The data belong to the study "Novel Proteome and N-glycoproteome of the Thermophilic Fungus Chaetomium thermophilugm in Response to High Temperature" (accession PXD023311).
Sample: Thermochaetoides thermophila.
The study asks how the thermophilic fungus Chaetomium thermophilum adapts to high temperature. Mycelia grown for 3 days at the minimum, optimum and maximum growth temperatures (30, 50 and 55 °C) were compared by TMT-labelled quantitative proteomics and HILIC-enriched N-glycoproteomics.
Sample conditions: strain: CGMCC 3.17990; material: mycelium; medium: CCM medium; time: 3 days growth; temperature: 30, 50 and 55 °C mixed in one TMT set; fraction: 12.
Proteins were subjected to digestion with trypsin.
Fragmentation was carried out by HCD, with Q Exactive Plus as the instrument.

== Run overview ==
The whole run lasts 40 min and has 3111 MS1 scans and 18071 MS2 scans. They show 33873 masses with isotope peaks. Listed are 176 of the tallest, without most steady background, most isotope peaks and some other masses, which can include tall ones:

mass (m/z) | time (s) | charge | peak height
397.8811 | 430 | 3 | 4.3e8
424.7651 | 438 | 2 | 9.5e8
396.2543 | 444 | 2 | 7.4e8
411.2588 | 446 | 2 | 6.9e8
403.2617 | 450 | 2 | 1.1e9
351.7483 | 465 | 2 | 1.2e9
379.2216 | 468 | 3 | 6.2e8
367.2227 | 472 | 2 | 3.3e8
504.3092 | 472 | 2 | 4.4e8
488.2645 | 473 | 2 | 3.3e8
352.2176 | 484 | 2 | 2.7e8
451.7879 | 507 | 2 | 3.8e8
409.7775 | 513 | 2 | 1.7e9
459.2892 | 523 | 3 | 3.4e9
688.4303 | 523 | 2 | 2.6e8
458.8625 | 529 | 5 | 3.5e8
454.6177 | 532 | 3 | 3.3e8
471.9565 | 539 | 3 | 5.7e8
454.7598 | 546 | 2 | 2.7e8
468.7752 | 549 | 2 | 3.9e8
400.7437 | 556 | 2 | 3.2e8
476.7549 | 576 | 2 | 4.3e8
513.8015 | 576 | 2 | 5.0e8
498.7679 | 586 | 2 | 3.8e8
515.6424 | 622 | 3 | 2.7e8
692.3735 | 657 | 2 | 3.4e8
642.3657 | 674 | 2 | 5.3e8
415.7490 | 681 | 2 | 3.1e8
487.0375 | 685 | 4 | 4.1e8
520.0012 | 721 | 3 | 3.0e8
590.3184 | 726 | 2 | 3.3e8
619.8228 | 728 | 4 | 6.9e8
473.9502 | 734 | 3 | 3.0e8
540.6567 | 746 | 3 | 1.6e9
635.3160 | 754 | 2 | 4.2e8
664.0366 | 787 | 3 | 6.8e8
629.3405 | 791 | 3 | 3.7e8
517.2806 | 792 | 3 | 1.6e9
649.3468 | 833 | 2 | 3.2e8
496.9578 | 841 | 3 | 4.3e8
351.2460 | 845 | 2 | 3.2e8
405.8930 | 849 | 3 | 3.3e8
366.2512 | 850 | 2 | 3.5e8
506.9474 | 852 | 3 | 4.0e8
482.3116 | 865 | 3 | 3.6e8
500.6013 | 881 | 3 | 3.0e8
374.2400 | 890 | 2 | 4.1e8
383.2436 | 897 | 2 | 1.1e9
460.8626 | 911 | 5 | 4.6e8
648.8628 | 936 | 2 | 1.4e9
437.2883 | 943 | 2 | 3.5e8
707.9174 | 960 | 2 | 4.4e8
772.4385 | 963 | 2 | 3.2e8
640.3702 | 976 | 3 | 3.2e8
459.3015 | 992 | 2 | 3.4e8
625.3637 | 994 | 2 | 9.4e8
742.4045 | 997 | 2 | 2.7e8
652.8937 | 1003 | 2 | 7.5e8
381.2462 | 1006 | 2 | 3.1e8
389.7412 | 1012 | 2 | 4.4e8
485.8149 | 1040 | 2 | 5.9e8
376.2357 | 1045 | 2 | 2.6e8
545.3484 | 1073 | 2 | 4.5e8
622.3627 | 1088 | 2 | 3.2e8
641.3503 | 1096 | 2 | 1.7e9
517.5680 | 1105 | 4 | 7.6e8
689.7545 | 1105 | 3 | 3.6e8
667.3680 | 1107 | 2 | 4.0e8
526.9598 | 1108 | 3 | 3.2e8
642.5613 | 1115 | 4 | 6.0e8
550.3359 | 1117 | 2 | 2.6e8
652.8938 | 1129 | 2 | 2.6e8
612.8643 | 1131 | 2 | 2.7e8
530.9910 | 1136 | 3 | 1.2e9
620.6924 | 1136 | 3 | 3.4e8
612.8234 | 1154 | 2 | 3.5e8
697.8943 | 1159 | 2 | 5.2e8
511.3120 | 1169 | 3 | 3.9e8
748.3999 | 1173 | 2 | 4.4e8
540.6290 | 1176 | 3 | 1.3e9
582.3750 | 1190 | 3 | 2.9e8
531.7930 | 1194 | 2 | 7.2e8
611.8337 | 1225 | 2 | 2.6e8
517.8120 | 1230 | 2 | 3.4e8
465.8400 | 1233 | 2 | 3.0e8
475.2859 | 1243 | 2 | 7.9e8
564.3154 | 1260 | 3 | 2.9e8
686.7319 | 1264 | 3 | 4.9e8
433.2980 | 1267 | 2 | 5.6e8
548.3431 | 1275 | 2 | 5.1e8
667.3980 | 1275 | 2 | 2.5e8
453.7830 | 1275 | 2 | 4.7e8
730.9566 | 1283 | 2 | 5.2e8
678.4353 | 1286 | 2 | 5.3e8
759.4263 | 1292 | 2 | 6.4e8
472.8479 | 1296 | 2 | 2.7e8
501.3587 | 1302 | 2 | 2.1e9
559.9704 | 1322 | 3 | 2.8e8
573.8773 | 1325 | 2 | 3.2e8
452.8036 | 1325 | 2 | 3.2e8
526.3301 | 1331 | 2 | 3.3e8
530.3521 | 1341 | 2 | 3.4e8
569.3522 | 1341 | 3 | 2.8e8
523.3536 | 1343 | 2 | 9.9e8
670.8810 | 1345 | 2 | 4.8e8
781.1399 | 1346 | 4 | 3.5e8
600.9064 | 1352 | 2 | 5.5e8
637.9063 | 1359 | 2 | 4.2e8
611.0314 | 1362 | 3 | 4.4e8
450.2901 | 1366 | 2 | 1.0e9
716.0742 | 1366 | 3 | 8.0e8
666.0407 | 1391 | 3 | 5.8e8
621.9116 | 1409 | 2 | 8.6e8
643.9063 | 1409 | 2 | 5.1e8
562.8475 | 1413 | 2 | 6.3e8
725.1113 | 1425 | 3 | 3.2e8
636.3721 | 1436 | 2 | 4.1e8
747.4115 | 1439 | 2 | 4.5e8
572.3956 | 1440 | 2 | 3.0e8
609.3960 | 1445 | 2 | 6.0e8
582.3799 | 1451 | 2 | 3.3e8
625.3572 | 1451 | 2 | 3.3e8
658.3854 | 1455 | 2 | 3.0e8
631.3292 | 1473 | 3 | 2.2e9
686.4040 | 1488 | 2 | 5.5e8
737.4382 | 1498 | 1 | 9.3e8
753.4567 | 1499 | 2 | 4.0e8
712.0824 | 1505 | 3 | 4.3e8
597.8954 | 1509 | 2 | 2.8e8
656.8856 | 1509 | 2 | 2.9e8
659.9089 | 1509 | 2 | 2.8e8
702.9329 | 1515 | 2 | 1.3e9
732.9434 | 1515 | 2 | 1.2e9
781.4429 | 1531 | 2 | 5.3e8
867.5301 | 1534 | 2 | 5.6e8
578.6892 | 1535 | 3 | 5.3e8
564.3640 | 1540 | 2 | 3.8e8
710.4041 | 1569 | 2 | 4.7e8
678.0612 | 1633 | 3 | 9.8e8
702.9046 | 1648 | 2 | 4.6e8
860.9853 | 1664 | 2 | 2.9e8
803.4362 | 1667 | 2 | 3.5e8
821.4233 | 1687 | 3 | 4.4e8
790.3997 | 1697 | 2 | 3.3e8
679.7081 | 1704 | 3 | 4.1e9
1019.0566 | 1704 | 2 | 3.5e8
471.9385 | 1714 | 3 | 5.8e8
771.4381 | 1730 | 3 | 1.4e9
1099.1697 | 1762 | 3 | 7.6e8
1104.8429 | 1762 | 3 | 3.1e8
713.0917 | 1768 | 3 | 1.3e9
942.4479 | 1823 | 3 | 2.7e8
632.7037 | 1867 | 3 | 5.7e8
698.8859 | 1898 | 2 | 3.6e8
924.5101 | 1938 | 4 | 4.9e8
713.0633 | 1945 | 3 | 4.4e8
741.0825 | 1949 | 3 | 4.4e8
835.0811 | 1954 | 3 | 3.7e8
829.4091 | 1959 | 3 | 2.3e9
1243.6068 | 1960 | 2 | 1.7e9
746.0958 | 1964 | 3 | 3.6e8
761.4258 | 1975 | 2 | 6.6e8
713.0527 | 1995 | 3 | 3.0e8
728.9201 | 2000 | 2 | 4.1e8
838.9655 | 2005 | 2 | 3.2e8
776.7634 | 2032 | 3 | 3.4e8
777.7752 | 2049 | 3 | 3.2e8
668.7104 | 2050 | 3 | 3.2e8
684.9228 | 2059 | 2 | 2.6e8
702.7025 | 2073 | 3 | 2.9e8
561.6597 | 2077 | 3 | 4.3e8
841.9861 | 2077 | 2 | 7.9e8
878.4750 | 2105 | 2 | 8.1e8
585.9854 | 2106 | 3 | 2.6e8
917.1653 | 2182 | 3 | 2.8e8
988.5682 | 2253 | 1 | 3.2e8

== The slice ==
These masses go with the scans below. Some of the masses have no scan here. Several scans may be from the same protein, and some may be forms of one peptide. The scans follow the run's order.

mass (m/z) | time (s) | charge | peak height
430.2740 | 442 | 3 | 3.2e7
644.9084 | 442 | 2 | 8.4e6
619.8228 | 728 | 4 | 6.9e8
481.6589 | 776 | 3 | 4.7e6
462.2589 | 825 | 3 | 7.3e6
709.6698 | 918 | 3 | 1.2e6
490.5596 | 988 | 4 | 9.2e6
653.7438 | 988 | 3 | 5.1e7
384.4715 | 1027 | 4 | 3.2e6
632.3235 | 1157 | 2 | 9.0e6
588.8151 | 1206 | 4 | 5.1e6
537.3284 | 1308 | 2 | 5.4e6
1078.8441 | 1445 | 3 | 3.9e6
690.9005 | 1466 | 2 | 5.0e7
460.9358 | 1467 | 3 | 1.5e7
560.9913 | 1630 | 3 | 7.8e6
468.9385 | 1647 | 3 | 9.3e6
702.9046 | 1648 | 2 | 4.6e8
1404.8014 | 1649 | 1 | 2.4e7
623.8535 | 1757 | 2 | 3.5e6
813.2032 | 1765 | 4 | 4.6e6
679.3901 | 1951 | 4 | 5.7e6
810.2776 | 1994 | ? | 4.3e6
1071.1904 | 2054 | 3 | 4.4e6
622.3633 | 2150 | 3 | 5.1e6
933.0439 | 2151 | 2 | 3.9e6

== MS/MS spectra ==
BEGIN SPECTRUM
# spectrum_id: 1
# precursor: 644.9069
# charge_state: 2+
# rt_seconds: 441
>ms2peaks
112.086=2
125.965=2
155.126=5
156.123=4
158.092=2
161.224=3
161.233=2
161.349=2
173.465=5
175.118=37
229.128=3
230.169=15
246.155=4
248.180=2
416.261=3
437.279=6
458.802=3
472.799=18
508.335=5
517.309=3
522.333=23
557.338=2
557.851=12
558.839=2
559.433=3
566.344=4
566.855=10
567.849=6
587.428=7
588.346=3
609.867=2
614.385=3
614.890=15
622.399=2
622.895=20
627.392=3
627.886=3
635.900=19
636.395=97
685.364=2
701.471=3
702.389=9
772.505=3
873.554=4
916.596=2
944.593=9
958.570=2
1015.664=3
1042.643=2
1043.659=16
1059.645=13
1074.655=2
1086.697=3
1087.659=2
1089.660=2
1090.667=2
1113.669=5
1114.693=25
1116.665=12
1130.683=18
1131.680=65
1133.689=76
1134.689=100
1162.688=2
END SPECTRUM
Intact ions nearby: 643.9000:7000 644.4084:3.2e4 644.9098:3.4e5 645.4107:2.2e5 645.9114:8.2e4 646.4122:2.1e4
Fragment assignments:
- 175.12: y1 +R
- 246.16: y2 +A
- 416.26: y4 +AV
- 517.31: y5 +T
- 588.35: y6 +A
- 702.39: y7 +N
- 587.43: b1 +[TMT6plex]-K[TMT6plex]
- 701.47: b2 +N
- 772.51: b3 +A
- 873.55: b4 +T
- 437.28: b4(2+)
- 944.59: b5 +A
- 472.80: b5(2+)
- 1043.66: b6 +V
- 522.33: b6(2+)
- 1114.69: b7 +A
- 557.85: b7(2+)
- 158.09: y1-NH3
- 229.13: y2-NH3
- 685.36: y7-NH3
- 559.43: a1
- 916.60: a5
- 1015.66: a6
- 1086.70: a7
- 635.90: p-H2O(2+)
- 636.40: p-NH3(2+)
- 112.09: Imm-R-NH3
- 230.17: tag ion
Leading candidate: [TMT6plex]-K[TMT6plex]NATAVAR (99%)

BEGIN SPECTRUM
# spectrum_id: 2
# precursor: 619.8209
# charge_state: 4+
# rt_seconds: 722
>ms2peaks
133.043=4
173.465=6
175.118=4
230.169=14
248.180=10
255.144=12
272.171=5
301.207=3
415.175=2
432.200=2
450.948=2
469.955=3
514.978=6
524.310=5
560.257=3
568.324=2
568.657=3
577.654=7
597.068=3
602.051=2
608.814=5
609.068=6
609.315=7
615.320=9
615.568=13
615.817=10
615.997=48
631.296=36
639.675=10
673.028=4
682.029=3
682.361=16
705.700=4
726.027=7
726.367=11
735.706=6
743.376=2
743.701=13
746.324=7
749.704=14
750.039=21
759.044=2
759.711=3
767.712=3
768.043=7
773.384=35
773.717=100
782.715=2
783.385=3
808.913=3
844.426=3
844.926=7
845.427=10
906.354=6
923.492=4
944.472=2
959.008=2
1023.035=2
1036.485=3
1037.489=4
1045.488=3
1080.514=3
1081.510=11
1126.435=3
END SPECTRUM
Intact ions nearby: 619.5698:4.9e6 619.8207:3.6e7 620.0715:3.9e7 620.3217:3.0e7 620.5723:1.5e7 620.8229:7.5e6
Fragment assignments: no assignments
Leading candidate: no peptide assigned

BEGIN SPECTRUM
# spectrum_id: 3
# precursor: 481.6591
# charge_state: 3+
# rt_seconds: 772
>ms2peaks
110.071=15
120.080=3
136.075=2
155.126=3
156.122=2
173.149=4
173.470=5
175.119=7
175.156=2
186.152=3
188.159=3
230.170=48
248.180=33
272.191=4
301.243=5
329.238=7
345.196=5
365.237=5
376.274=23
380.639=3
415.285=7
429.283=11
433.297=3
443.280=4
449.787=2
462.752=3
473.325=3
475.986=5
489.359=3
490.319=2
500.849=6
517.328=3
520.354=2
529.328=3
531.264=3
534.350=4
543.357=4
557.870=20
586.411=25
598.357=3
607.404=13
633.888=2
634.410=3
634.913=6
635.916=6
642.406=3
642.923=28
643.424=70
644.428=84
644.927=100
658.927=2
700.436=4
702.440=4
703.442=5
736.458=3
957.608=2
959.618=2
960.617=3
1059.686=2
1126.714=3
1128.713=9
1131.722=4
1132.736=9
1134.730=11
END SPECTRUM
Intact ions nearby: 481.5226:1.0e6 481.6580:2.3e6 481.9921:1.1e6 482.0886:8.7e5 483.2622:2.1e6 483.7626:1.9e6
Fragment assignments:
- 376.27: y1 +K[TMT6plex]
- 489.36: y2 +L
- 586.41: y3 +P
- 500.85: y5(2+) +GK[TMT6plex]
- 557.87: y6(2+) +N
- 329.24: b1 +[TMT6plex]-V
- 443.28: b2 +N
- 429.28: b4(2+) +GK[TMT6plex]
- 534.35: b6(2+) +PL
- 301.24: a1
- 415.29: a2
- 475.99: p-NH3(3+)
- 230.17: tag ion
Leading candidate: [TMT6plex]-VNGK[TMT6plex]PLK[TMT6plex] (98%)

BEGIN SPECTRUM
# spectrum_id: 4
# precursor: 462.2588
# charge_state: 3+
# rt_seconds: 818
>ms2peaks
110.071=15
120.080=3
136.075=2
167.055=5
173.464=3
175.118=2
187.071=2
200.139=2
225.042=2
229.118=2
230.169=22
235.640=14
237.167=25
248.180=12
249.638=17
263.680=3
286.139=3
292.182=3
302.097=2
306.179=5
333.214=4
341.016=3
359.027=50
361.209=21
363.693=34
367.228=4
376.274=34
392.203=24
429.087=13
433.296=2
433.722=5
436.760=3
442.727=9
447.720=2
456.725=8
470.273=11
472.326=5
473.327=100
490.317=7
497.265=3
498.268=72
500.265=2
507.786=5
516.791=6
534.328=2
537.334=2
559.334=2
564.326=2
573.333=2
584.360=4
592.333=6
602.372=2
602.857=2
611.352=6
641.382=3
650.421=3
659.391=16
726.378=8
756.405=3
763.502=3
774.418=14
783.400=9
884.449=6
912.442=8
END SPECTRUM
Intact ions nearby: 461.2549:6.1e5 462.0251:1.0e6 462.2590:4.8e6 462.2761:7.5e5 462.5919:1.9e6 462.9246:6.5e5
Fragment assignments:
- 376.27: y1 +K[TMT6plex]
- 473.33: y2 +P
- 237.17: y2(2+)
- 602.37: y3 +E
- 659.39: y4 +G
- 774.42: y5 +D
- 361.21: b1 +[TMT6plex]-M
- 498.27: b2 +H
- 249.64: b2(2+)
- 611.35: b3 +L
- 306.18: b3(2+)
- 726.38: b4 +D
- 363.69: b4(2+)
- 783.40: b5 +G
- 392.20: b5(2+)
- 912.44: b6 +E
- 456.73: b6(2+)
- 584.36: y3-H2O
- 641.38: y4-H2O
- 756.41: y5-H2O
- 447.72: b6-H2O(2+)
- 333.21: a1
- 470.27: a2
- 884.45: a6
- 187.07: internal GE
- 229.12: internal LD
- 286.14: internal LDG
- 302.10: internal DGE
- 110.07: Imm-H
- 230.17: tag ion
Leading candidate: [TMT6plex]-MHLDGEPK[TMT6plex] (99%)

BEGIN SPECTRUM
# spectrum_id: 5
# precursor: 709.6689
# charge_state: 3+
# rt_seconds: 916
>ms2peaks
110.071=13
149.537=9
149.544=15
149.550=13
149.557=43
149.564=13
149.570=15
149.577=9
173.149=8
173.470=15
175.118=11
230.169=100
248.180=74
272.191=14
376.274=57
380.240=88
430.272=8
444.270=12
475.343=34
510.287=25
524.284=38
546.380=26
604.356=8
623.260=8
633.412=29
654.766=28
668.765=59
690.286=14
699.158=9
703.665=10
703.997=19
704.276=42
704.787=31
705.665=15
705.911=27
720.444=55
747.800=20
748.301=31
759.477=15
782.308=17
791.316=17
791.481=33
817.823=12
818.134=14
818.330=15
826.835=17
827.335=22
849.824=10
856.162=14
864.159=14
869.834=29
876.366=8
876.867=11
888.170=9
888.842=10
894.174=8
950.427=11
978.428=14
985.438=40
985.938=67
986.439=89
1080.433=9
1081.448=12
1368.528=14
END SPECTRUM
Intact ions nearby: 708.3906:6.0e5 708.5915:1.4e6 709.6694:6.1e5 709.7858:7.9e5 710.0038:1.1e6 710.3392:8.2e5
Fragment assignments: no assignments
Leading candidate: no peptide assigned

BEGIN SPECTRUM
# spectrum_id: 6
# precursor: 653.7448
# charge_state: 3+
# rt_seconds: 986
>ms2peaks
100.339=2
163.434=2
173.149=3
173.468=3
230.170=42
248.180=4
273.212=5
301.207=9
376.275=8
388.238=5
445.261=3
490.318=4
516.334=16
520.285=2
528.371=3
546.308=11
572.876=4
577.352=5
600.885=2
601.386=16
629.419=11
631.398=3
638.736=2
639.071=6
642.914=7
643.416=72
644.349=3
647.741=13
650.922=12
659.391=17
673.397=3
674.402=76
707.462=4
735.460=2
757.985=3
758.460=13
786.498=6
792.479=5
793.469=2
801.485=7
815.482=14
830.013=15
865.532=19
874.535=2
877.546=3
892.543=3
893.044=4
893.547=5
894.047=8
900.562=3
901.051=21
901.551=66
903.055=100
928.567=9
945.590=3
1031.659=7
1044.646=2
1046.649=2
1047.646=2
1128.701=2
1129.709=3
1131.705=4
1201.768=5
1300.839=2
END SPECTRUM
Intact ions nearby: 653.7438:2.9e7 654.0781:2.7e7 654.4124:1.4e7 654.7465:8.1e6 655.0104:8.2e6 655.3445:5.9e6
Fragment assignments:
- 376.28: y1 +K[TMT6plex]
- 490.32: y2 +N
- 577.35: y3 +S
- 674.40: y4 +P
- 1031.66: y5 +K[TMT6plex]
- 516.33: y5(2+)
- 572.88: y6(2+) +I
- 1201.77: y7 +G
- 601.39: y7(2+)
- 1300.84: y8 +V
- 650.92: y8(2+)
- 707.46: y9(2+) +I
- 757.99: y10(2+) +T
- 786.50: y11(2+) +G
- 830.01: y12(2+) +S
- 301.21: b1 +[TMT6plex]-A
- 388.24: b2 +S
- 445.26: b3 +G
- 546.31: b4 +T
- 659.39: b5 +I
- 758.46: b6 +V
- 815.48: b7 +G
- 928.57: b8 +I
- 643.42: b9(2+) +K[TMT6plex]
- 735.46: b11(2+) +PS
- 792.48: b12(2+) +N
- 273.21: a1
- 631.40: a5
- 647.74: p-H2O(3+)
- 528.37: internal GIK[TMT6plex]
- 230.17: tag ion
Leading candidate: [TMT6plex]-ASGTIVGIK[TMT6plex]PSNK[TMT6plex] (99%)

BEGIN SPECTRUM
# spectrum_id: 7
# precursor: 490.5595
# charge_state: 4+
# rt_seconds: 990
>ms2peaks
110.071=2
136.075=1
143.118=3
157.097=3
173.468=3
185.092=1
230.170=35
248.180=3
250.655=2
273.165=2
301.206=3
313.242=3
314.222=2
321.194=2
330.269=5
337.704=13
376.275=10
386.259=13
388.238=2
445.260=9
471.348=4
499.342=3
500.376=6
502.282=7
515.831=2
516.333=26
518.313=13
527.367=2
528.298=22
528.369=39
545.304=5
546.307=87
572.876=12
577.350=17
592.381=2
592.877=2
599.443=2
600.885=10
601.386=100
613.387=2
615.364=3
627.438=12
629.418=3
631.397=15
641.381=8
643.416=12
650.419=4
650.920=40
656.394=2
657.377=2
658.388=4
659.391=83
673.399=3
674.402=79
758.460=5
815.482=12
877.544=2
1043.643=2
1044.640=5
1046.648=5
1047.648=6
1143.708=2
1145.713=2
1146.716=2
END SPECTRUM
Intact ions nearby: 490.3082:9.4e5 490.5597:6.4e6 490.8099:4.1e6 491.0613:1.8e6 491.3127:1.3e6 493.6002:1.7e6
The same neutral mass as scan 6, at another charge and at about the same time. Recurring here: that scan's b9(2+), y1, y3, y4, y5(2+), y6(2+), y7(2+) and y8(2+).
Fragment assignments:
- 376.28: y1 +K[TMT6plex]
- 577.35: y3 +SN
- 674.40: y4 +P
- 337.70: y4(2+)
- 516.33: y5(2+) +K[TMT6plex]
- 572.88: y6(2+) +I
- 601.39: y7(2+) +G
- 650.92: y8(2+) +V
- 301.21: b1 +[TMT6plex]-A
- 388.24: b2 +S
- 445.26: b3 +G
- 546.31: b4 +T
- 659.39: b5 +I
- 758.46: b6 +V
- 815.48: b7 +G
- 643.42: b9(2+) +IK[TMT6plex]
- 656.39: y4-H2O
- 657.38: y4-NH3
- 592.38: y7-H2O(2+)
- 592.88: y7-NH3(2+)
- 528.30: b4-H2O
- 641.38: b5-H2O
- 518.31: a4
- 631.40: a5
- 157.10: internal VG
- 185.09: internal PS
- 471.35: internal IK[TMT6plex]
- 528.37: internal GIK[TMT6plex]
- 627.44: internal VGIK[TMT6plex]
- 230.17: tag ion
Leading candidate: [TMT6plex]-ASGTIVGIK[TMT6plex]PSNK[TMT6plex] (99%)

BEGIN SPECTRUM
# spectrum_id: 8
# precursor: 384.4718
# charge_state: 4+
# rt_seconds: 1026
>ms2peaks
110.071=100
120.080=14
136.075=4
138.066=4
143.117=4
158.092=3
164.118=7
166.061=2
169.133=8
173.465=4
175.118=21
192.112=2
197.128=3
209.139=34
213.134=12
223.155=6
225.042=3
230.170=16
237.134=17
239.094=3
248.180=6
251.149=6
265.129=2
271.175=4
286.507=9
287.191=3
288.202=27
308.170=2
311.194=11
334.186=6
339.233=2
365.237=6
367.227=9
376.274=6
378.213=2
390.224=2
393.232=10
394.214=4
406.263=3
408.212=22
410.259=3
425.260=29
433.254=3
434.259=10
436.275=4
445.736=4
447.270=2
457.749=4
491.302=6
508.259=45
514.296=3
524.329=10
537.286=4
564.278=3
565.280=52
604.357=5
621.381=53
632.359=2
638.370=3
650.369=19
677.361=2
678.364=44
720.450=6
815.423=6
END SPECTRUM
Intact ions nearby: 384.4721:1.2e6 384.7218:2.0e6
Fragment assignments:
- 175.12: y1 +R
- 288.20: y2 +I
- 425.26: y3 +H
- 213.13: y3(2+)
- 524.33: y4 +V
- 621.38: y5 +P
- 311.19: y5(2+)
- 720.45: y6 +V
- 286.51: y7(3+) +H
- 393.23: b1 +[TMT6plex]-Y
- 508.26: b2 +D
- 565.28: b3 +G
- 678.36: b4 +I
- 815.42: b5 +H
- 408.21: b5(2+)
- 457.75: b6(2+) +V
- 158.09: y1-NH3
- 271.18: y2-NH3
- 604.36: y5-NH3
- 365.24: a1
- 537.29: a3
- 650.37: a4
- 169.13: internal VP-CO
- 197.13: internal VP
- 209.14: internal HV-CO
- 223.16: internal IH-CO
- 237.13: internal HV
- 251.15: internal IH
- 308.17: internal GIH
- 334.19: internal HVP
- 433.25: internal HVPV
- 447.27: internal IHVP
- 110.07: Imm-H
- 136.08: Imm-Y
- 230.17: tag ion
Leading candidate: [TMT6plex]-YDGIHVPVHIR (99%)

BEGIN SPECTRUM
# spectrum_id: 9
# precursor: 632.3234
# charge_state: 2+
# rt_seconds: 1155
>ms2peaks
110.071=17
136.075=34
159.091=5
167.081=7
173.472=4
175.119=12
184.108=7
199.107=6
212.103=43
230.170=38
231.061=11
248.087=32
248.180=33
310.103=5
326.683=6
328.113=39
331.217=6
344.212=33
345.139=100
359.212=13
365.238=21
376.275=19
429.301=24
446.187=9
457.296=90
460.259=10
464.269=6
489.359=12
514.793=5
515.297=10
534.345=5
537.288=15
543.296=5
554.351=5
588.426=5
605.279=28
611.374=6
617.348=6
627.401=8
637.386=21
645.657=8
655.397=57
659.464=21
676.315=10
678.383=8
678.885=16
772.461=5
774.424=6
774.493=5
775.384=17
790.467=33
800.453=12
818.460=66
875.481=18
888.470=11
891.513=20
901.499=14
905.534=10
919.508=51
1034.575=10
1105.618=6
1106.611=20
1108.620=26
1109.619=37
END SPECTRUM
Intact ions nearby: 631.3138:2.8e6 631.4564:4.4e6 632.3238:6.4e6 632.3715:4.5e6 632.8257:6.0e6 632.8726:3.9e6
Fragment assignments:
- 248.09: y2 +ND
- 345.14: y3 +P
- 446.19: y4 +T
- 344.21: b1 +[TMT6plex]-N
- 457.30: b2 +L
- 554.35: b3 +P
- 655.40: b4 +T
- 818.46: b5 +Y
- 919.51: b6 +T
- 231.06: y2-NH3
- 328.11: y3-NH3
- 637.39: b4-H2O
- 800.45: b5-H2O
- 901.50: b6-H2O
- 429.30: a2
- 627.40: a4
- 790.47: a5
- 891.51: a6
- 184.11: internal PN-CO
- 199.11: internal PT
- 212.10: internal PN
- 136.08: Imm-Y
- 230.17: tag ion
Leading candidate: [TMT6plex]-NLPTYTPND (99%)

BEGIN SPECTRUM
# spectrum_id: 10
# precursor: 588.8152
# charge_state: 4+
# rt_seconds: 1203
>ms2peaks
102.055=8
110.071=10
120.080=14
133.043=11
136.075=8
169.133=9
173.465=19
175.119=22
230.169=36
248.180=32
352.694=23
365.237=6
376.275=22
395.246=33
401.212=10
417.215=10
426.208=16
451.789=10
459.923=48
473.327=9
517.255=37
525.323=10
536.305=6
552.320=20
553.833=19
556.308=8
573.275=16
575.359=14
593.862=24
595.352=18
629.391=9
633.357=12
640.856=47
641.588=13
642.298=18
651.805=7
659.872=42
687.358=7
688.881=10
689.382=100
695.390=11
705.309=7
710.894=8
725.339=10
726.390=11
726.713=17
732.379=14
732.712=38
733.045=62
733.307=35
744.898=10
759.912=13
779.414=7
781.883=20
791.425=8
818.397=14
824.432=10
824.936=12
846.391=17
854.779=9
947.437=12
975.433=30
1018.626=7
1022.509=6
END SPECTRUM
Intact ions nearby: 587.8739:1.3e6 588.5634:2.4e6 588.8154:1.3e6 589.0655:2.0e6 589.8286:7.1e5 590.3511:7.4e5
Fragment assignments:
- 175.12: y1 +R
- 401.21: y3 +PE
- 352.69: y5(2+) +FR
- 417.22: y6(2+) +E
- 517.26: y8(2+) +AE
- 651.81: y11(2+) +GPD
- 725.34: y12(2+) +F
- 781.88: y13(2+) +I
- 395.25: b3(2+) +[TMT6plex]-SK[TMT6plex]D
- 451.79: b4(2+) +I
- 525.32: b5(2+) +F
- 553.83: b6(2+) +G
- 659.87: b8(2+) +PD
- 695.39: b9(2+) +A
- 759.91: b10(2+) +E
- 824.43: b11(2+) +E
- 687.36: y5-NH3
- 102.06: Imm-E
- 120.08: Imm-F
- 230.17: tag ion
- 824.94: b11(2+) M+1
Leading candidate: [TMT6plex]-SK[TMT6plex]DIFGPDAEEFRPER with an M+1 precursor (99%)

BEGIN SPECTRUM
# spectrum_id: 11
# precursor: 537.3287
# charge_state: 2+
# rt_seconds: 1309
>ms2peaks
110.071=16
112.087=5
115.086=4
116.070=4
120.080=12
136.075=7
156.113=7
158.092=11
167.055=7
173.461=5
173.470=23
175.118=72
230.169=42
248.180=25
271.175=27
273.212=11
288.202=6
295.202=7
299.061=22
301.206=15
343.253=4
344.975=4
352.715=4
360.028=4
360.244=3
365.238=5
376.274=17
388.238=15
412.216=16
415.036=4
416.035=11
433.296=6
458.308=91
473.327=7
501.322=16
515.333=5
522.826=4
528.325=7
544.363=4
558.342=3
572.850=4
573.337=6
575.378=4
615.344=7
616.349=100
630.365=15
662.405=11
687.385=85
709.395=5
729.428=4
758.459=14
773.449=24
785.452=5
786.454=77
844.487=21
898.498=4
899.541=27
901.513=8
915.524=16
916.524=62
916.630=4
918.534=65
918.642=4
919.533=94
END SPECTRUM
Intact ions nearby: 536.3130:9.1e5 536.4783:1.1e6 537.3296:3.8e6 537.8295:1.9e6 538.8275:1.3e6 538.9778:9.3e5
Fragment assignments:
- 175.12: y1 +R
- 288.20: y2 +L
- 458.31: y4 +AV
- 573.34: y5 +D
- 773.45: y7 +SL
- 301.21: b1 +[TMT6plex]-A
- 388.24: b2 +S
- 501.32: b3 +L
- 616.35: b4 +D
- 687.39: b5 +A
- 786.45: b6 +V
- 899.54: b7 +L
- 158.09: y1-NH3
- 271.18: y2-NH3
- 273.21: a1
- 360.24: a2
- 473.33: a3
- 758.46: a6
- 528.33: p-H2O(2+)
- 112.09: Imm-R-NH3
- 230.17: tag ion
Leading candidate: [TMT6plex]-ASLDAVLR (99%)

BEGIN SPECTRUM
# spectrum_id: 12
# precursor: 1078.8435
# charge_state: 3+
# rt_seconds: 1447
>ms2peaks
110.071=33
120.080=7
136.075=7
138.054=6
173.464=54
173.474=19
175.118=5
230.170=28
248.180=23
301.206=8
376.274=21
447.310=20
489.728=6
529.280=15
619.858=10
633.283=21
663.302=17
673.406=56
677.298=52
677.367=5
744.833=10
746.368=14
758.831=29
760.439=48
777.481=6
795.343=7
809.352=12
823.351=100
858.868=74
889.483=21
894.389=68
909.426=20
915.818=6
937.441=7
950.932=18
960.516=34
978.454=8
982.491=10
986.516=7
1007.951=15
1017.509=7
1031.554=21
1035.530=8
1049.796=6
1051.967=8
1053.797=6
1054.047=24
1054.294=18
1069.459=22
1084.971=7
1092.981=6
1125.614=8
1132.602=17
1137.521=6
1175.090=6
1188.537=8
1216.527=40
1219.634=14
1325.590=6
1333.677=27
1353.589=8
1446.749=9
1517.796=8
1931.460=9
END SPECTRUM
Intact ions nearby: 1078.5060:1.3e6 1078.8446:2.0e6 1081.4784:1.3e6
Fragment assignments:
- 376.27: y1 +K[TMT6plex]
- 447.31: y2 +A
- 673.41: y4 +PE
- 760.44: y5 +S
- 889.48: y6 +E
- 960.52: y7 +A
- 1031.55: y8 +A
- 1132.60: y9 +T
- 1219.63: y10 +S
- 1333.68: y11 +N
- 1446.75: y12 +I
- 1517.80: y13 +A
- 301.21: b1 +[TMT6plex]-A
- 633.28: b4 +GC[Carbamidomethyl]D
- 746.37: b5 +L
- 909.43: b6 +Y
- 1069.46: b7 +C[Carbamidomethyl]
- 1216.53: b8 +F
- 1353.59: b9 +H
- 677.30: b9(2+)
- 758.83: b10(2+) +Y
- 823.35: b11(2+) +E
- 858.87: b12(2+) +A
- 894.39: b13(2+) +A
- 950.93: b14(2+) +I
- 1007.95: b15(2+) +N
- 1092.98: b17-H2O(2+)
- 1188.54: a8
- 1325.59: a9
- 110.07: Imm-H
- 120.08: Imm-F
- 136.08: Imm-Y
- 230.17: tag ion
Leading candidate: [TMT6plex]-AGC[Carbamidomethyl]DLYC[Carbamidomethyl]FHYEAAINSTAAESPEAK[TMT6plex] with an M+1 precursor (99%)

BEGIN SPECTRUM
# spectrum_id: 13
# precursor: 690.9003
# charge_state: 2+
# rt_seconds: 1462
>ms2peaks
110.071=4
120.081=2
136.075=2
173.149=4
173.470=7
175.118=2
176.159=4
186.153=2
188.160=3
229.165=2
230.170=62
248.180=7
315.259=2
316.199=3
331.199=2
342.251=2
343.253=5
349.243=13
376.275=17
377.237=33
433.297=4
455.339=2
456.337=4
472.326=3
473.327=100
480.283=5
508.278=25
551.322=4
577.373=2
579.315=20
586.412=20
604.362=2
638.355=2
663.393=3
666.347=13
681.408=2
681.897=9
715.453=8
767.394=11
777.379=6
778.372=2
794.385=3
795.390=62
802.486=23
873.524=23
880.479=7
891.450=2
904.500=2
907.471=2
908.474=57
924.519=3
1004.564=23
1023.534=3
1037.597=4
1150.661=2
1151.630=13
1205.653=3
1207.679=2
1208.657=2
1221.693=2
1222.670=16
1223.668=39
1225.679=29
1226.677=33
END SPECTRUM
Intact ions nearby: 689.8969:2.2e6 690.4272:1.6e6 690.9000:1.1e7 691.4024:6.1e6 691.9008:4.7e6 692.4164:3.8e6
Fragment assignments:
- 376.28: y1 +K[TMT6plex]
- 473.33: y2 +P
- 586.41: y3 +L
- 715.45: y4 +E
- 802.49: y5 +S
- 873.52: y6 +A
- 1004.56: y7 +M
- 377.24: b1 +[TMT6plex]-F
- 508.28: b2 +M
- 579.32: b3 +A
- 666.35: b4 +S
- 795.39: b5 +E
- 908.47: b6 +L
- 777.38: b5-H2O
- 349.24: a1
- 480.28: a2
- 551.32: a3
- 638.36: a4
- 767.39: a5
- 880.48: a6
- 681.90: p-H2O(2+)
- 120.08: Imm-F
- 230.17: tag ion
Leading candidate: [TMT6plex]-FMASELPK[TMT6plex] (99%)

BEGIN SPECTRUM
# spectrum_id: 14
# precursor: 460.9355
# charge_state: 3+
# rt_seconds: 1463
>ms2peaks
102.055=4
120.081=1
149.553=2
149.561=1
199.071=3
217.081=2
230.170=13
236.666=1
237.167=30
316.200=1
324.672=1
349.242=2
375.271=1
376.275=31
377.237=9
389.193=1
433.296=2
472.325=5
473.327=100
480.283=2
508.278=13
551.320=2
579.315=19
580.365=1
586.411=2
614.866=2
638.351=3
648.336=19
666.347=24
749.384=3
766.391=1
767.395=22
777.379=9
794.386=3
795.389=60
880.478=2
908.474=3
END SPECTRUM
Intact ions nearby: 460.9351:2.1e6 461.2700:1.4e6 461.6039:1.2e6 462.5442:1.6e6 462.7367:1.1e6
The same neutral mass as scan 13, at another charge and at about the same time. Shared peaks include scan 13's b2, b3, b4, b5, b6, y1, y2 and y3.
Fragment assignments:
- 376.28: y1 +K[TMT6plex]
- 473.33: y2 +P
- 237.17: y2(2+)
- 586.41: y3 +L
- 377.24: b1 +[TMT6plex]-F
- 508.28: b2 +M
- 579.32: b3 +A
- 666.35: b4 +S
- 795.39: b5 +E
- 908.47: b6 +L
- 648.34: b4-H2O
- 777.38: b5-H2O
- 349.24: a1
- 480.28: a2
- 551.32: a3
- 638.35: a4
- 767.40: a5
- 880.48: a6
- 199.07: internal SE-H2O
- 217.08: internal SE
- 102.06: Imm-E
- 120.08: Imm-F
- 230.17: tag ion
Leading candidate: [TMT6plex]-FMASELPK[TMT6plex] (99%)

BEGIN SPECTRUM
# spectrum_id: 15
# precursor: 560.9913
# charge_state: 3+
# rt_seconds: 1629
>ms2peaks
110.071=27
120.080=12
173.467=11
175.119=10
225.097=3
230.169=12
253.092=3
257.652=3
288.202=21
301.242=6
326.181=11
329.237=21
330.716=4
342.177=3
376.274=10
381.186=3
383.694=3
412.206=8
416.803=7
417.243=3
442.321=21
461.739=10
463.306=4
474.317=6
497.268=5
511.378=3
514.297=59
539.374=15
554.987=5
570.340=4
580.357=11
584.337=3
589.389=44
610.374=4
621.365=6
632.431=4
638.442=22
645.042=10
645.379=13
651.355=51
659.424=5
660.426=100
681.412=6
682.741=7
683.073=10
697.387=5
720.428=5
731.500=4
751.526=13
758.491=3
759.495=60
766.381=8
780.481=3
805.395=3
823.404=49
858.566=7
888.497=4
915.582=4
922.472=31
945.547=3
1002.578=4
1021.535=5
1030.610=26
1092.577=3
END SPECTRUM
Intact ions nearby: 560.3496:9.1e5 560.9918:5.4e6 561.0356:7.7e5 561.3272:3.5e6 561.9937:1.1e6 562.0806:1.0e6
Fragment assignments:
- 175.12: y1 +R
- 288.20: y2 +L
- 417.24: y3 +E
- 514.30: y4 +P
- 257.65: y4(2+)
- 651.36: y5 +H
- 326.18: y5(2+)
- 766.38: y6 +D
- 383.69: y6(2+)
- 823.40: y7 +G
- 412.21: y7(2+)
- 922.47: y8 +V
- 461.74: y8(2+)
- 1021.54: y9 +V
- 1092.58: y10 +A
- 329.24: b1 +[TMT6plex]-V
- 442.32: b2 +I
- 589.39: b3 +F
- 660.43: b4 +A
- 759.50: b5 +V
- 858.57: b6 +V
- 915.58: b7 +G
- 1030.61: b8 +D
- 584.34: b9(2+) +H
- 697.39: b11(2+) +PE
- 497.27: y4-NH3
- 805.40: y7-H2O
- 301.24: a1
- 632.43: a4
- 731.50: a5
- 554.99: p-H2O(3+)
- 225.10: internal DH-CO
- 253.09: internal DH
- 110.07: Imm-H
- 120.08: Imm-F
- 230.17: tag ion
Leading candidate: [TMT6plex]-VIFAVVGDHPELR (99%)

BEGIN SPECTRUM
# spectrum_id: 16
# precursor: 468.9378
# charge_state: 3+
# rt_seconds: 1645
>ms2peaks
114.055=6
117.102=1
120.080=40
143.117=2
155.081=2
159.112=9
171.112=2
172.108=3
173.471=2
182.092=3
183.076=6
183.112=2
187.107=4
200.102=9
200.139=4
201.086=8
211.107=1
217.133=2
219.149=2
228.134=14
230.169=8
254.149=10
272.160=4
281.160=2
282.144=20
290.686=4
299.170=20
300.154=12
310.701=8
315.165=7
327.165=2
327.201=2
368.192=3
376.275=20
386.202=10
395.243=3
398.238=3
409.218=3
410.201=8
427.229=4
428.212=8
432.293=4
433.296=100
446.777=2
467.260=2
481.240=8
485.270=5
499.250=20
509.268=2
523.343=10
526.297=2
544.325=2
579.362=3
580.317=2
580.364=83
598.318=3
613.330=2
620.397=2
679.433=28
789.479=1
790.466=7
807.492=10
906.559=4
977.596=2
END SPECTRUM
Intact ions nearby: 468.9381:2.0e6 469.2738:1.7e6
Fragment assignments:
- 376.28: y1 +K[TMT6plex]
- 433.30: y2 +G
- 580.36: y3 +F
- 290.69: y3(2+)
- 679.43: y4 +V
- 807.49: y5 +Q
- 906.56: y6 +V
- 977.60: y7 +A
- 114.06: b1 +[Acetyl]-A
- 201.09: b2 +S
- 300.15: b3 +V
- 428.21: b4 +Q
- 499.25: b5 +A
- 598.32: b6 +V
- 790.47: y5-NH3
- 183.08: b2-H2O
- 282.14: b3-H2O
- 410.20: b4-H2O
- 481.24: b5-H2O
- 272.16: a3
- 143.12: internal AV-CO
- 159.11: internal SV-CO
- 171.11: internal AV
- 172.11: internal QA-CO
- 187.11: internal SV
- 200.10: internal QA
- 200.14: internal VQ-CO
- 228.13: internal VQ
- 299.17: internal VQA
- 315.17: internal SVQ
- 327.20: internal VQV
- 386.20: internal SVQA
- 398.24: internal VQAV
- 427.23: internal QAVQ
- 120.08: Imm-F
- 230.17: tag ion
Leading candidate: [Acetyl]-ASVQAVQVFGK[TMT6plex] (99%)

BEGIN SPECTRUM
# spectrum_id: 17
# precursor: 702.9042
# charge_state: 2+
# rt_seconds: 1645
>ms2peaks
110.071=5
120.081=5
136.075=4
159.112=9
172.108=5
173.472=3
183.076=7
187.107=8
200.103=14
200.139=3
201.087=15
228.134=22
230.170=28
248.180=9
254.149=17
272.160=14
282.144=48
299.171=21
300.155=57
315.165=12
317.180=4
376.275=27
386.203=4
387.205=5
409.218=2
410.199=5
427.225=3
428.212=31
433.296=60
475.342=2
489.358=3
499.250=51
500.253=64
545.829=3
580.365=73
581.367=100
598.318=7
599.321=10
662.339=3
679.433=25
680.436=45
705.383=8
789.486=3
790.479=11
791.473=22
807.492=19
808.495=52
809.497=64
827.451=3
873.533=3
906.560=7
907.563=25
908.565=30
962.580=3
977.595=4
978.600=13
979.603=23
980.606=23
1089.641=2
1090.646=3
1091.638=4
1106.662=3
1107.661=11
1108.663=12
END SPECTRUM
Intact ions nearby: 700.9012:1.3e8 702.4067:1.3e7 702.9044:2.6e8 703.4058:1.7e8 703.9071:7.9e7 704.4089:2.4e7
The same neutral mass as scan 16, at another charge and at about the same time. Recurring here: that scan's b6, y1, y2, y3, y4, y5, y6 and y7.
Fragment assignments:
- 376.28: y1 +K[TMT6plex]
- 433.30: y2 +G
- 580.37: y3 +F
- 679.43: y4 +V
- 807.49: y5 +Q
- 906.56: y6 +V
- 977.60: y7 +A
- 201.09: b2 +[Acetyl]-AS
- 300.16: b3 +V
- 428.21: b4 +Q
- 499.25: b5 +A
- 598.32: b6 +V
- 183.08: b2-H2O
- 282.14: b3-H2O
- 410.20: b4-H2O
- 272.16: a3
- 299.17: internal VQA
- 315.17: internal SVQ
- 386.20: internal SVQA
- 120.08: Imm-F
- 230.17: tag ion
Leading candidate: [Acetyl]-ASVQAVQVFGK[TMT6plex] (99%)

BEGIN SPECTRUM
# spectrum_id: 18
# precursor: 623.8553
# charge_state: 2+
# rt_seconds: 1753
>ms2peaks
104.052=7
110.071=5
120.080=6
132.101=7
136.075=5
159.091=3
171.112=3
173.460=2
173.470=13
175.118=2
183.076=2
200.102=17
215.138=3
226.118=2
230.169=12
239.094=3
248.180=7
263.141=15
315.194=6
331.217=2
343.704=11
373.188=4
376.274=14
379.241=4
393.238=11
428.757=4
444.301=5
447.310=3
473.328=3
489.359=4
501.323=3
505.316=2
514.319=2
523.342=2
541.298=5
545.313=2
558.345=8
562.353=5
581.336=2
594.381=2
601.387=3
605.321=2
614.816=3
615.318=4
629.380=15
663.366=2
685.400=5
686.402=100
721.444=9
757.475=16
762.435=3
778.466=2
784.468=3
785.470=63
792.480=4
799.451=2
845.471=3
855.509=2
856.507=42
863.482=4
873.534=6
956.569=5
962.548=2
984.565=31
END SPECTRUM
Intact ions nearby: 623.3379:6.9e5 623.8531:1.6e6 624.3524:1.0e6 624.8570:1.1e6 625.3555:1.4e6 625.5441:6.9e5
Fragment assignments:
- 132.10: y1 +I
- 263.14: y2 +M
- 331.22: b1 +[TMT6plex]-T
- 444.30: b2 +L
- 501.32: b3 +G
- 558.35: b4 +G
- 629.38: b5 +A
- 686.40: b6 +G
- 785.47: b7 +V
- 856.51: b8 +A
- 984.57: b9 +Q
- 373.19: y3-H2O
- 473.33: a3
- 601.39: a5
- 757.48: a7
- 956.57: a9
- 171.11: internal LG
- 200.10: internal AQ
- 104.05: Imm-M
- 230.17: tag ion
Leading candidate: [TMT6plex]-TLGGAGVAQMI (99%)

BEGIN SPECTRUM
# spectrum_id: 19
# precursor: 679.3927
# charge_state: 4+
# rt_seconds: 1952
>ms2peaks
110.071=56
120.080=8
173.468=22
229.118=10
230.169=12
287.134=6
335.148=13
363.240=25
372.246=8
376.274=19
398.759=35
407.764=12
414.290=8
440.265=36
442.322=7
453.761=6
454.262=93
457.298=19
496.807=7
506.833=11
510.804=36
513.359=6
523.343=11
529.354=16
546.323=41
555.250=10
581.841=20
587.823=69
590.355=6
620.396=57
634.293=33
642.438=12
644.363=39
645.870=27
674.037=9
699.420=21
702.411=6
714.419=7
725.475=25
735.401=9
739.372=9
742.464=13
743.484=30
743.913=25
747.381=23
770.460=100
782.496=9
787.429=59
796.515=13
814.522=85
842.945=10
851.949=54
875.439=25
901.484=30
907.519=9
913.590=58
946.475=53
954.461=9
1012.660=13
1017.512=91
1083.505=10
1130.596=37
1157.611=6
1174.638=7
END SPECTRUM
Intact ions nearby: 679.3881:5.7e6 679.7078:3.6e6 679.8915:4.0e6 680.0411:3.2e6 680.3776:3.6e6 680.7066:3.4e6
Fragment assignments:
- 376.27: y1 +K[TMT6plex]
- 523.34: y2 +F
- 620.40: y3 +P
- 1174.64: y8
- 587.82: y8(2+)
- 644.36: y9(2+) +L
- 743.91: y11(2+) +QA
- 787.43: y12(2+) +S
- 851.95: y13(2+) +E
- 901.48: y14(2+) +V
- 442.32: b2 +[TMT6plex]-LV
- 529.35: b3 +S
- 642.44: b4 +I
- 743.48: b5 +T
- 814.52: b6 +A
- 913.59: b7 +V
- 1012.66: b8 +V
- 1157.61: y8-NH3
- 735.40: y11-NH3(2+)
- 842.95: y13-H2O(2+)
- 725.48: b5-H2O
- 796.52: b6-H2O
- 229.12: internal VE
- 287.13: internal SQA
- 555.25: internal PGRED
- 120.08: Imm-F
- 230.17: tag ion
Leading candidate: [TMT6plex]-LVSITAVVESQALPGREDPFK[TMT6plex] (99%)
Probably co-isolated: [TMT6plex]-ALVEGAHLAAQLGLEC[Carbamidomethyl]R/3 at m/z 679.71, with y2 335.15, b2 414.29, b3 513.36, y5 634.29, b5 699.42, y6 747.38, b6 770.46, y7 875.44, b7 907.52, y8 946.48, y9 1017.51, y10 1130.60

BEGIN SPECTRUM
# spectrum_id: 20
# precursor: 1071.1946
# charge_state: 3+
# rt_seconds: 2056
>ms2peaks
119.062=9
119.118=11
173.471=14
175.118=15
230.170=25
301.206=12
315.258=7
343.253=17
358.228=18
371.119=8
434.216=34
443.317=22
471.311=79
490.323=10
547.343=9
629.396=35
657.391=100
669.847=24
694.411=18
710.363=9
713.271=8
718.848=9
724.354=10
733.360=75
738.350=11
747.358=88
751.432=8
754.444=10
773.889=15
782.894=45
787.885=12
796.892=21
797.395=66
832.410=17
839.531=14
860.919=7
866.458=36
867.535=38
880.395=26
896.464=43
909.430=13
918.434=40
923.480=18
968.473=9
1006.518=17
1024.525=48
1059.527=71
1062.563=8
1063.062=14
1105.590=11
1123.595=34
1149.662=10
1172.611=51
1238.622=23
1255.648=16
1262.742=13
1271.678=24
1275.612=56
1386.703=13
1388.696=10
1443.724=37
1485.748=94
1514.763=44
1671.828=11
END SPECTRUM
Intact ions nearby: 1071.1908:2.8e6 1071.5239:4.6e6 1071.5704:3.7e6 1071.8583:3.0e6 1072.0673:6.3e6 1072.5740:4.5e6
Fragment assignments: no assignments
Leading candidate: not identified
A peptide near this m/z would explain some peaks: [TMT6plex]-AGLWPLPANLPFSDVC[Carbamidomethyl]R/2 at m/z 1071.57, with y1 175.12, b2 358.23, y3 434.22, b3 471.31, b4 657.39, b5 754.44, b6 867.54, y7 880.40, b9 1149.66, b10 1262.74, y11 1275.61, y12 1388.70, y13 1485.75, y14 1671.83

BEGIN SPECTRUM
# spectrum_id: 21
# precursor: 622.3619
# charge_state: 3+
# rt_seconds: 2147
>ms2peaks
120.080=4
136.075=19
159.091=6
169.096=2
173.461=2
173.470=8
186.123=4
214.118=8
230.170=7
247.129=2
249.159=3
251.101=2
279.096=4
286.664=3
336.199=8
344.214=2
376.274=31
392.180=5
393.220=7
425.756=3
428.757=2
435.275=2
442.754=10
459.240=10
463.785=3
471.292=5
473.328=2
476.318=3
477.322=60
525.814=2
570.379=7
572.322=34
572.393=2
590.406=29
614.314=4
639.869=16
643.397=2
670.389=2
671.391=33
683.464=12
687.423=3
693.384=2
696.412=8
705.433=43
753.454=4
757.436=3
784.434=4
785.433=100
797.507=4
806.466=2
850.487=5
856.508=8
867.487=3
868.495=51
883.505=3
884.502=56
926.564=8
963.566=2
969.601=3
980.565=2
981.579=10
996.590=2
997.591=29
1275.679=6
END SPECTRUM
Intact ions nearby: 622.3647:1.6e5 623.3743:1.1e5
Fragment assignments:
- 376.27: y1 +K[TMT6plex]
- 477.32: y2 +T
- 590.41: y3 +L
- 705.43: y4 +D
- 868.50: y5 +Y
- 981.58: y6 +L
- 344.21: b1 +[TMT6plex]-N
- 459.24: b2 +D
- 572.32: b3 +L
- 671.39: b4 +V
- 785.43: b5 +N
- 884.50: b6 +V
- 997.59: b7 +L
- 1275.68: b9 +YD
- 572.39: y3-H2O
- 687.42: y4-H2O
- 850.49: y5-H2O
- 963.57: y6-H2O
- 980.57: b7-NH3
- 643.40: a4
- 757.44: a5
- 856.51: a6
- 186.12: internal VN-CO
- 214.12: internal VN
- 251.10: internal YD-CO
- 279.10: internal YD
- 392.18: internal LYD
- 136.08: Imm-Y
- 230.17: tag ion
Leading candidate: [TMT6plex]-NDLVNVLYDLTK[TMT6plex] (99%)

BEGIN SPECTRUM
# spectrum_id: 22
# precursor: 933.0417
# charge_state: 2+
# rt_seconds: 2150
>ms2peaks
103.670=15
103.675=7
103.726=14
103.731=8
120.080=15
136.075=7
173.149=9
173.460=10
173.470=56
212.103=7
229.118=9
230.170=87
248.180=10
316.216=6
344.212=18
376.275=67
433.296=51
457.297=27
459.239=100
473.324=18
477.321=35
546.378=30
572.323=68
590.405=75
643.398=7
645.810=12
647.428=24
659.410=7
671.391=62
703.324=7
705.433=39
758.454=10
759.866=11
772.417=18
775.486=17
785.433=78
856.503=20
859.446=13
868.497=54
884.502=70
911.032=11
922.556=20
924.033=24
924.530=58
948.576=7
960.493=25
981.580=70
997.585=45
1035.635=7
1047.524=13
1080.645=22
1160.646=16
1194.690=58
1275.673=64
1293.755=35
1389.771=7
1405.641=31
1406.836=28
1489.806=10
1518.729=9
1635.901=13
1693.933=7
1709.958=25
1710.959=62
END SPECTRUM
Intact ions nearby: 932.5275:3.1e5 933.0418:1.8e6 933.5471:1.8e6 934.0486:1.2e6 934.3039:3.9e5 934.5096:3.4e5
The same neutral mass as scan 21, at another charge and at about the same time. Recurring here: scan 21's b7, b9, y1, y2, y3, y4, y5 and y6.
Fragment assignments:
- 376.28: y1 +K[TMT6plex]
- 477.32: y2 +T
- 590.41: y3 +L
- 705.43: y4 +D
- 868.50: y5 +Y
- 981.58: y6 +L
- 1080.65: y7 +V
- 1194.69: y8 +N
- 1293.76: y9 +V
- 1406.84: y10 +L
- 344.21: b1 +[TMT6plex]-N
- 459.24: b2 +D
- 572.32: b3 +L
- 671.39: b4 +V
- 785.43: b5 +N
- 884.50: b6 +V
- 997.59: b7 +L
- 1160.65: b8 +Y
- 1275.67: b9 +D
- 1489.81: b11 +LT
- 316.22: a1
- 643.40: a4
- 856.50: a6
- 924.03: p-H2O(2+)
- 924.53: p-NH3(2+)
- 229.12: internal DL
- 136.08: Imm-Y
- 230.17: tag ion
Leading candidate: [TMT6plex]-NDLVNVLYDLTK[TMT6plex] (99%)

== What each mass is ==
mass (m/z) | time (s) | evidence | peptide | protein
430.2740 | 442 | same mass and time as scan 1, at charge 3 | [TMT6plex]-K[TMT6plex]NATAVAR | 40S ribosomal protein S16-like protein (G0SBR7)
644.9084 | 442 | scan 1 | [TMT6plex]-K[TMT6plex]NATAVAR | 40S ribosomal protein S16-like protein (G0SBR7)
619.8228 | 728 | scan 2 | unknown | -
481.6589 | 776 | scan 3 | [TMT6plex]-VNGK[TMT6plex]PLK[TMT6plex] | 40S ribosomal protein S16-like protein (G0SBR7)
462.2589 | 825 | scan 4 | [TMT6plex]-MHLDGEPK[TMT6plex] | cprA
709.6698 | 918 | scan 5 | unknown | -
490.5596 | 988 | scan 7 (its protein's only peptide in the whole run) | [TMT6plex]-ASGTIVGIK[TMT6plex]PSNK[TMT6plex] | Arginine biosynthesis bifunctional protein ArgJ, mitochondrial (G0SGJ3) (rests on one peptide)
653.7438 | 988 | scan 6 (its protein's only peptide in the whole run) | [TMT6plex]-ASGTIVGIK[TMT6plex]PSNK[TMT6plex] | Arginine biosynthesis bifunctional protein ArgJ, mitochondrial (G0SGJ3) (rests on one peptide)
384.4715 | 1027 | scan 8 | [TMT6plex]-YDGIHVPVHIR | cprA
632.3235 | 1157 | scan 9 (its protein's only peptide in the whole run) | [TMT6plex]-NLPTYTPND | Transketolase (G0SGL7) (rests on one peptide)
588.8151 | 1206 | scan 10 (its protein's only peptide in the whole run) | [TMT6plex]-SK[TMT6plex]DIFGPDAEEFRPER with an M+1 precursor | Putative cytochrome P450 protein (G0S158) (rests on one peptide)
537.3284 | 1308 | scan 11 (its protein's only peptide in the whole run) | [TMT6plex]-ASLDAVLR | Putative transporter protein (G0S0M6) (rests on one peptide)
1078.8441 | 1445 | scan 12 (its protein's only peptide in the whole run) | [TMT6plex]-AGC[Carbamidomethyl]DLYC[Carbamidomethyl]FHYEAAINSTAAESPEAK[TMT6plex] with an M+1 precursor | Ribulose-phosphate 3-epimerase (G0RZI6) (rests on one peptide)
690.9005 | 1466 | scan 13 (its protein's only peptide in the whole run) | [TMT6plex]-FMASELPK[TMT6plex] | Ribulose-phosphate 3-epimerase (G0RZI6) (rests on one peptide)
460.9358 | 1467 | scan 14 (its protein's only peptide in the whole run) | [TMT6plex]-FMASELPK[TMT6plex] | Ribulose-phosphate 3-epimerase (G0RZI6) (rests on one peptide)
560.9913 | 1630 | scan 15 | [TMT6plex]-VIFAVVGDHPELR | FAD-binding domain-containing protein (G0S3C0)
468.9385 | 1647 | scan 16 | [Acetyl]-ASVQAVQVFGK[TMT6plex] | 40S ribosomal protein S16-like protein (G0SBR7)
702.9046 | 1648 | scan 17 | [Acetyl]-ASVQAVQVFGK[TMT6plex] | 40S ribosomal protein S16-like protein (G0SBR7)
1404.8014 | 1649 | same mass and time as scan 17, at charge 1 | [Acetyl]-ASVQAVQVFGK[TMT6plex] | 40S ribosomal protein S16-like protein (G0SBR7)
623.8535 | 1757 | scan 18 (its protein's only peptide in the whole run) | [TMT6plex]-TLGGAGVAQMI | Golgi apparatus membrane protein TVP18 (G0SAM2) (rests on one peptide)
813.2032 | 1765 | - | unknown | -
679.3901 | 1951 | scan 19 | [TMT6plex]-LVSITAVVESQALPGREDPFK[TMT6plex] | cprA
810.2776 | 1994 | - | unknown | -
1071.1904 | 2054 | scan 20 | unknown | -
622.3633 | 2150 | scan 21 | [TMT6plex]-NDLVNVLYDLTK[TMT6plex] | FAD-binding domain-containing protein (G0S3C0)
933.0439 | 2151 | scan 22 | [TMT6plex]-NDLVNVLYDLTK[TMT6plex] | FAD-binding domain-containing protein (G0S3C0)

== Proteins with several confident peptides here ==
- Scans 1, 3, 16 and 17: 3 peptides of 40S ribosomal protein S16-like protein (CTHT_0054540, G0SBR7, Chaetomium thermophilum). These scans cover residues 2-12, 14-21 and 31-37 of its 143 residues.
- Scans 4, 8 and 19: 3 peptides of NADPH--cytochrome P450 reductase (cprA, G0S5R5, Chaetomium thermophilum). These scans cover residues 375-382, 577-597 and 633-643 of its 806 residues.
- Scans 12, 13 and 14: 2 peptides of Ribulose-phosphate 3-epimerase (CTHT_0003090, G0RZI6, Chaetomium thermophilum). These scans cover residues 92-116 and 180-187 of its 252 residues.
- Scans 15, 21 and 22: 2 peptides of FAD-binding domain-containing protein (CTHT_0020470, G0S3C0, Chaetomium thermophilum). These scans cover residues 138-149 and 265-277 of its 476 residues.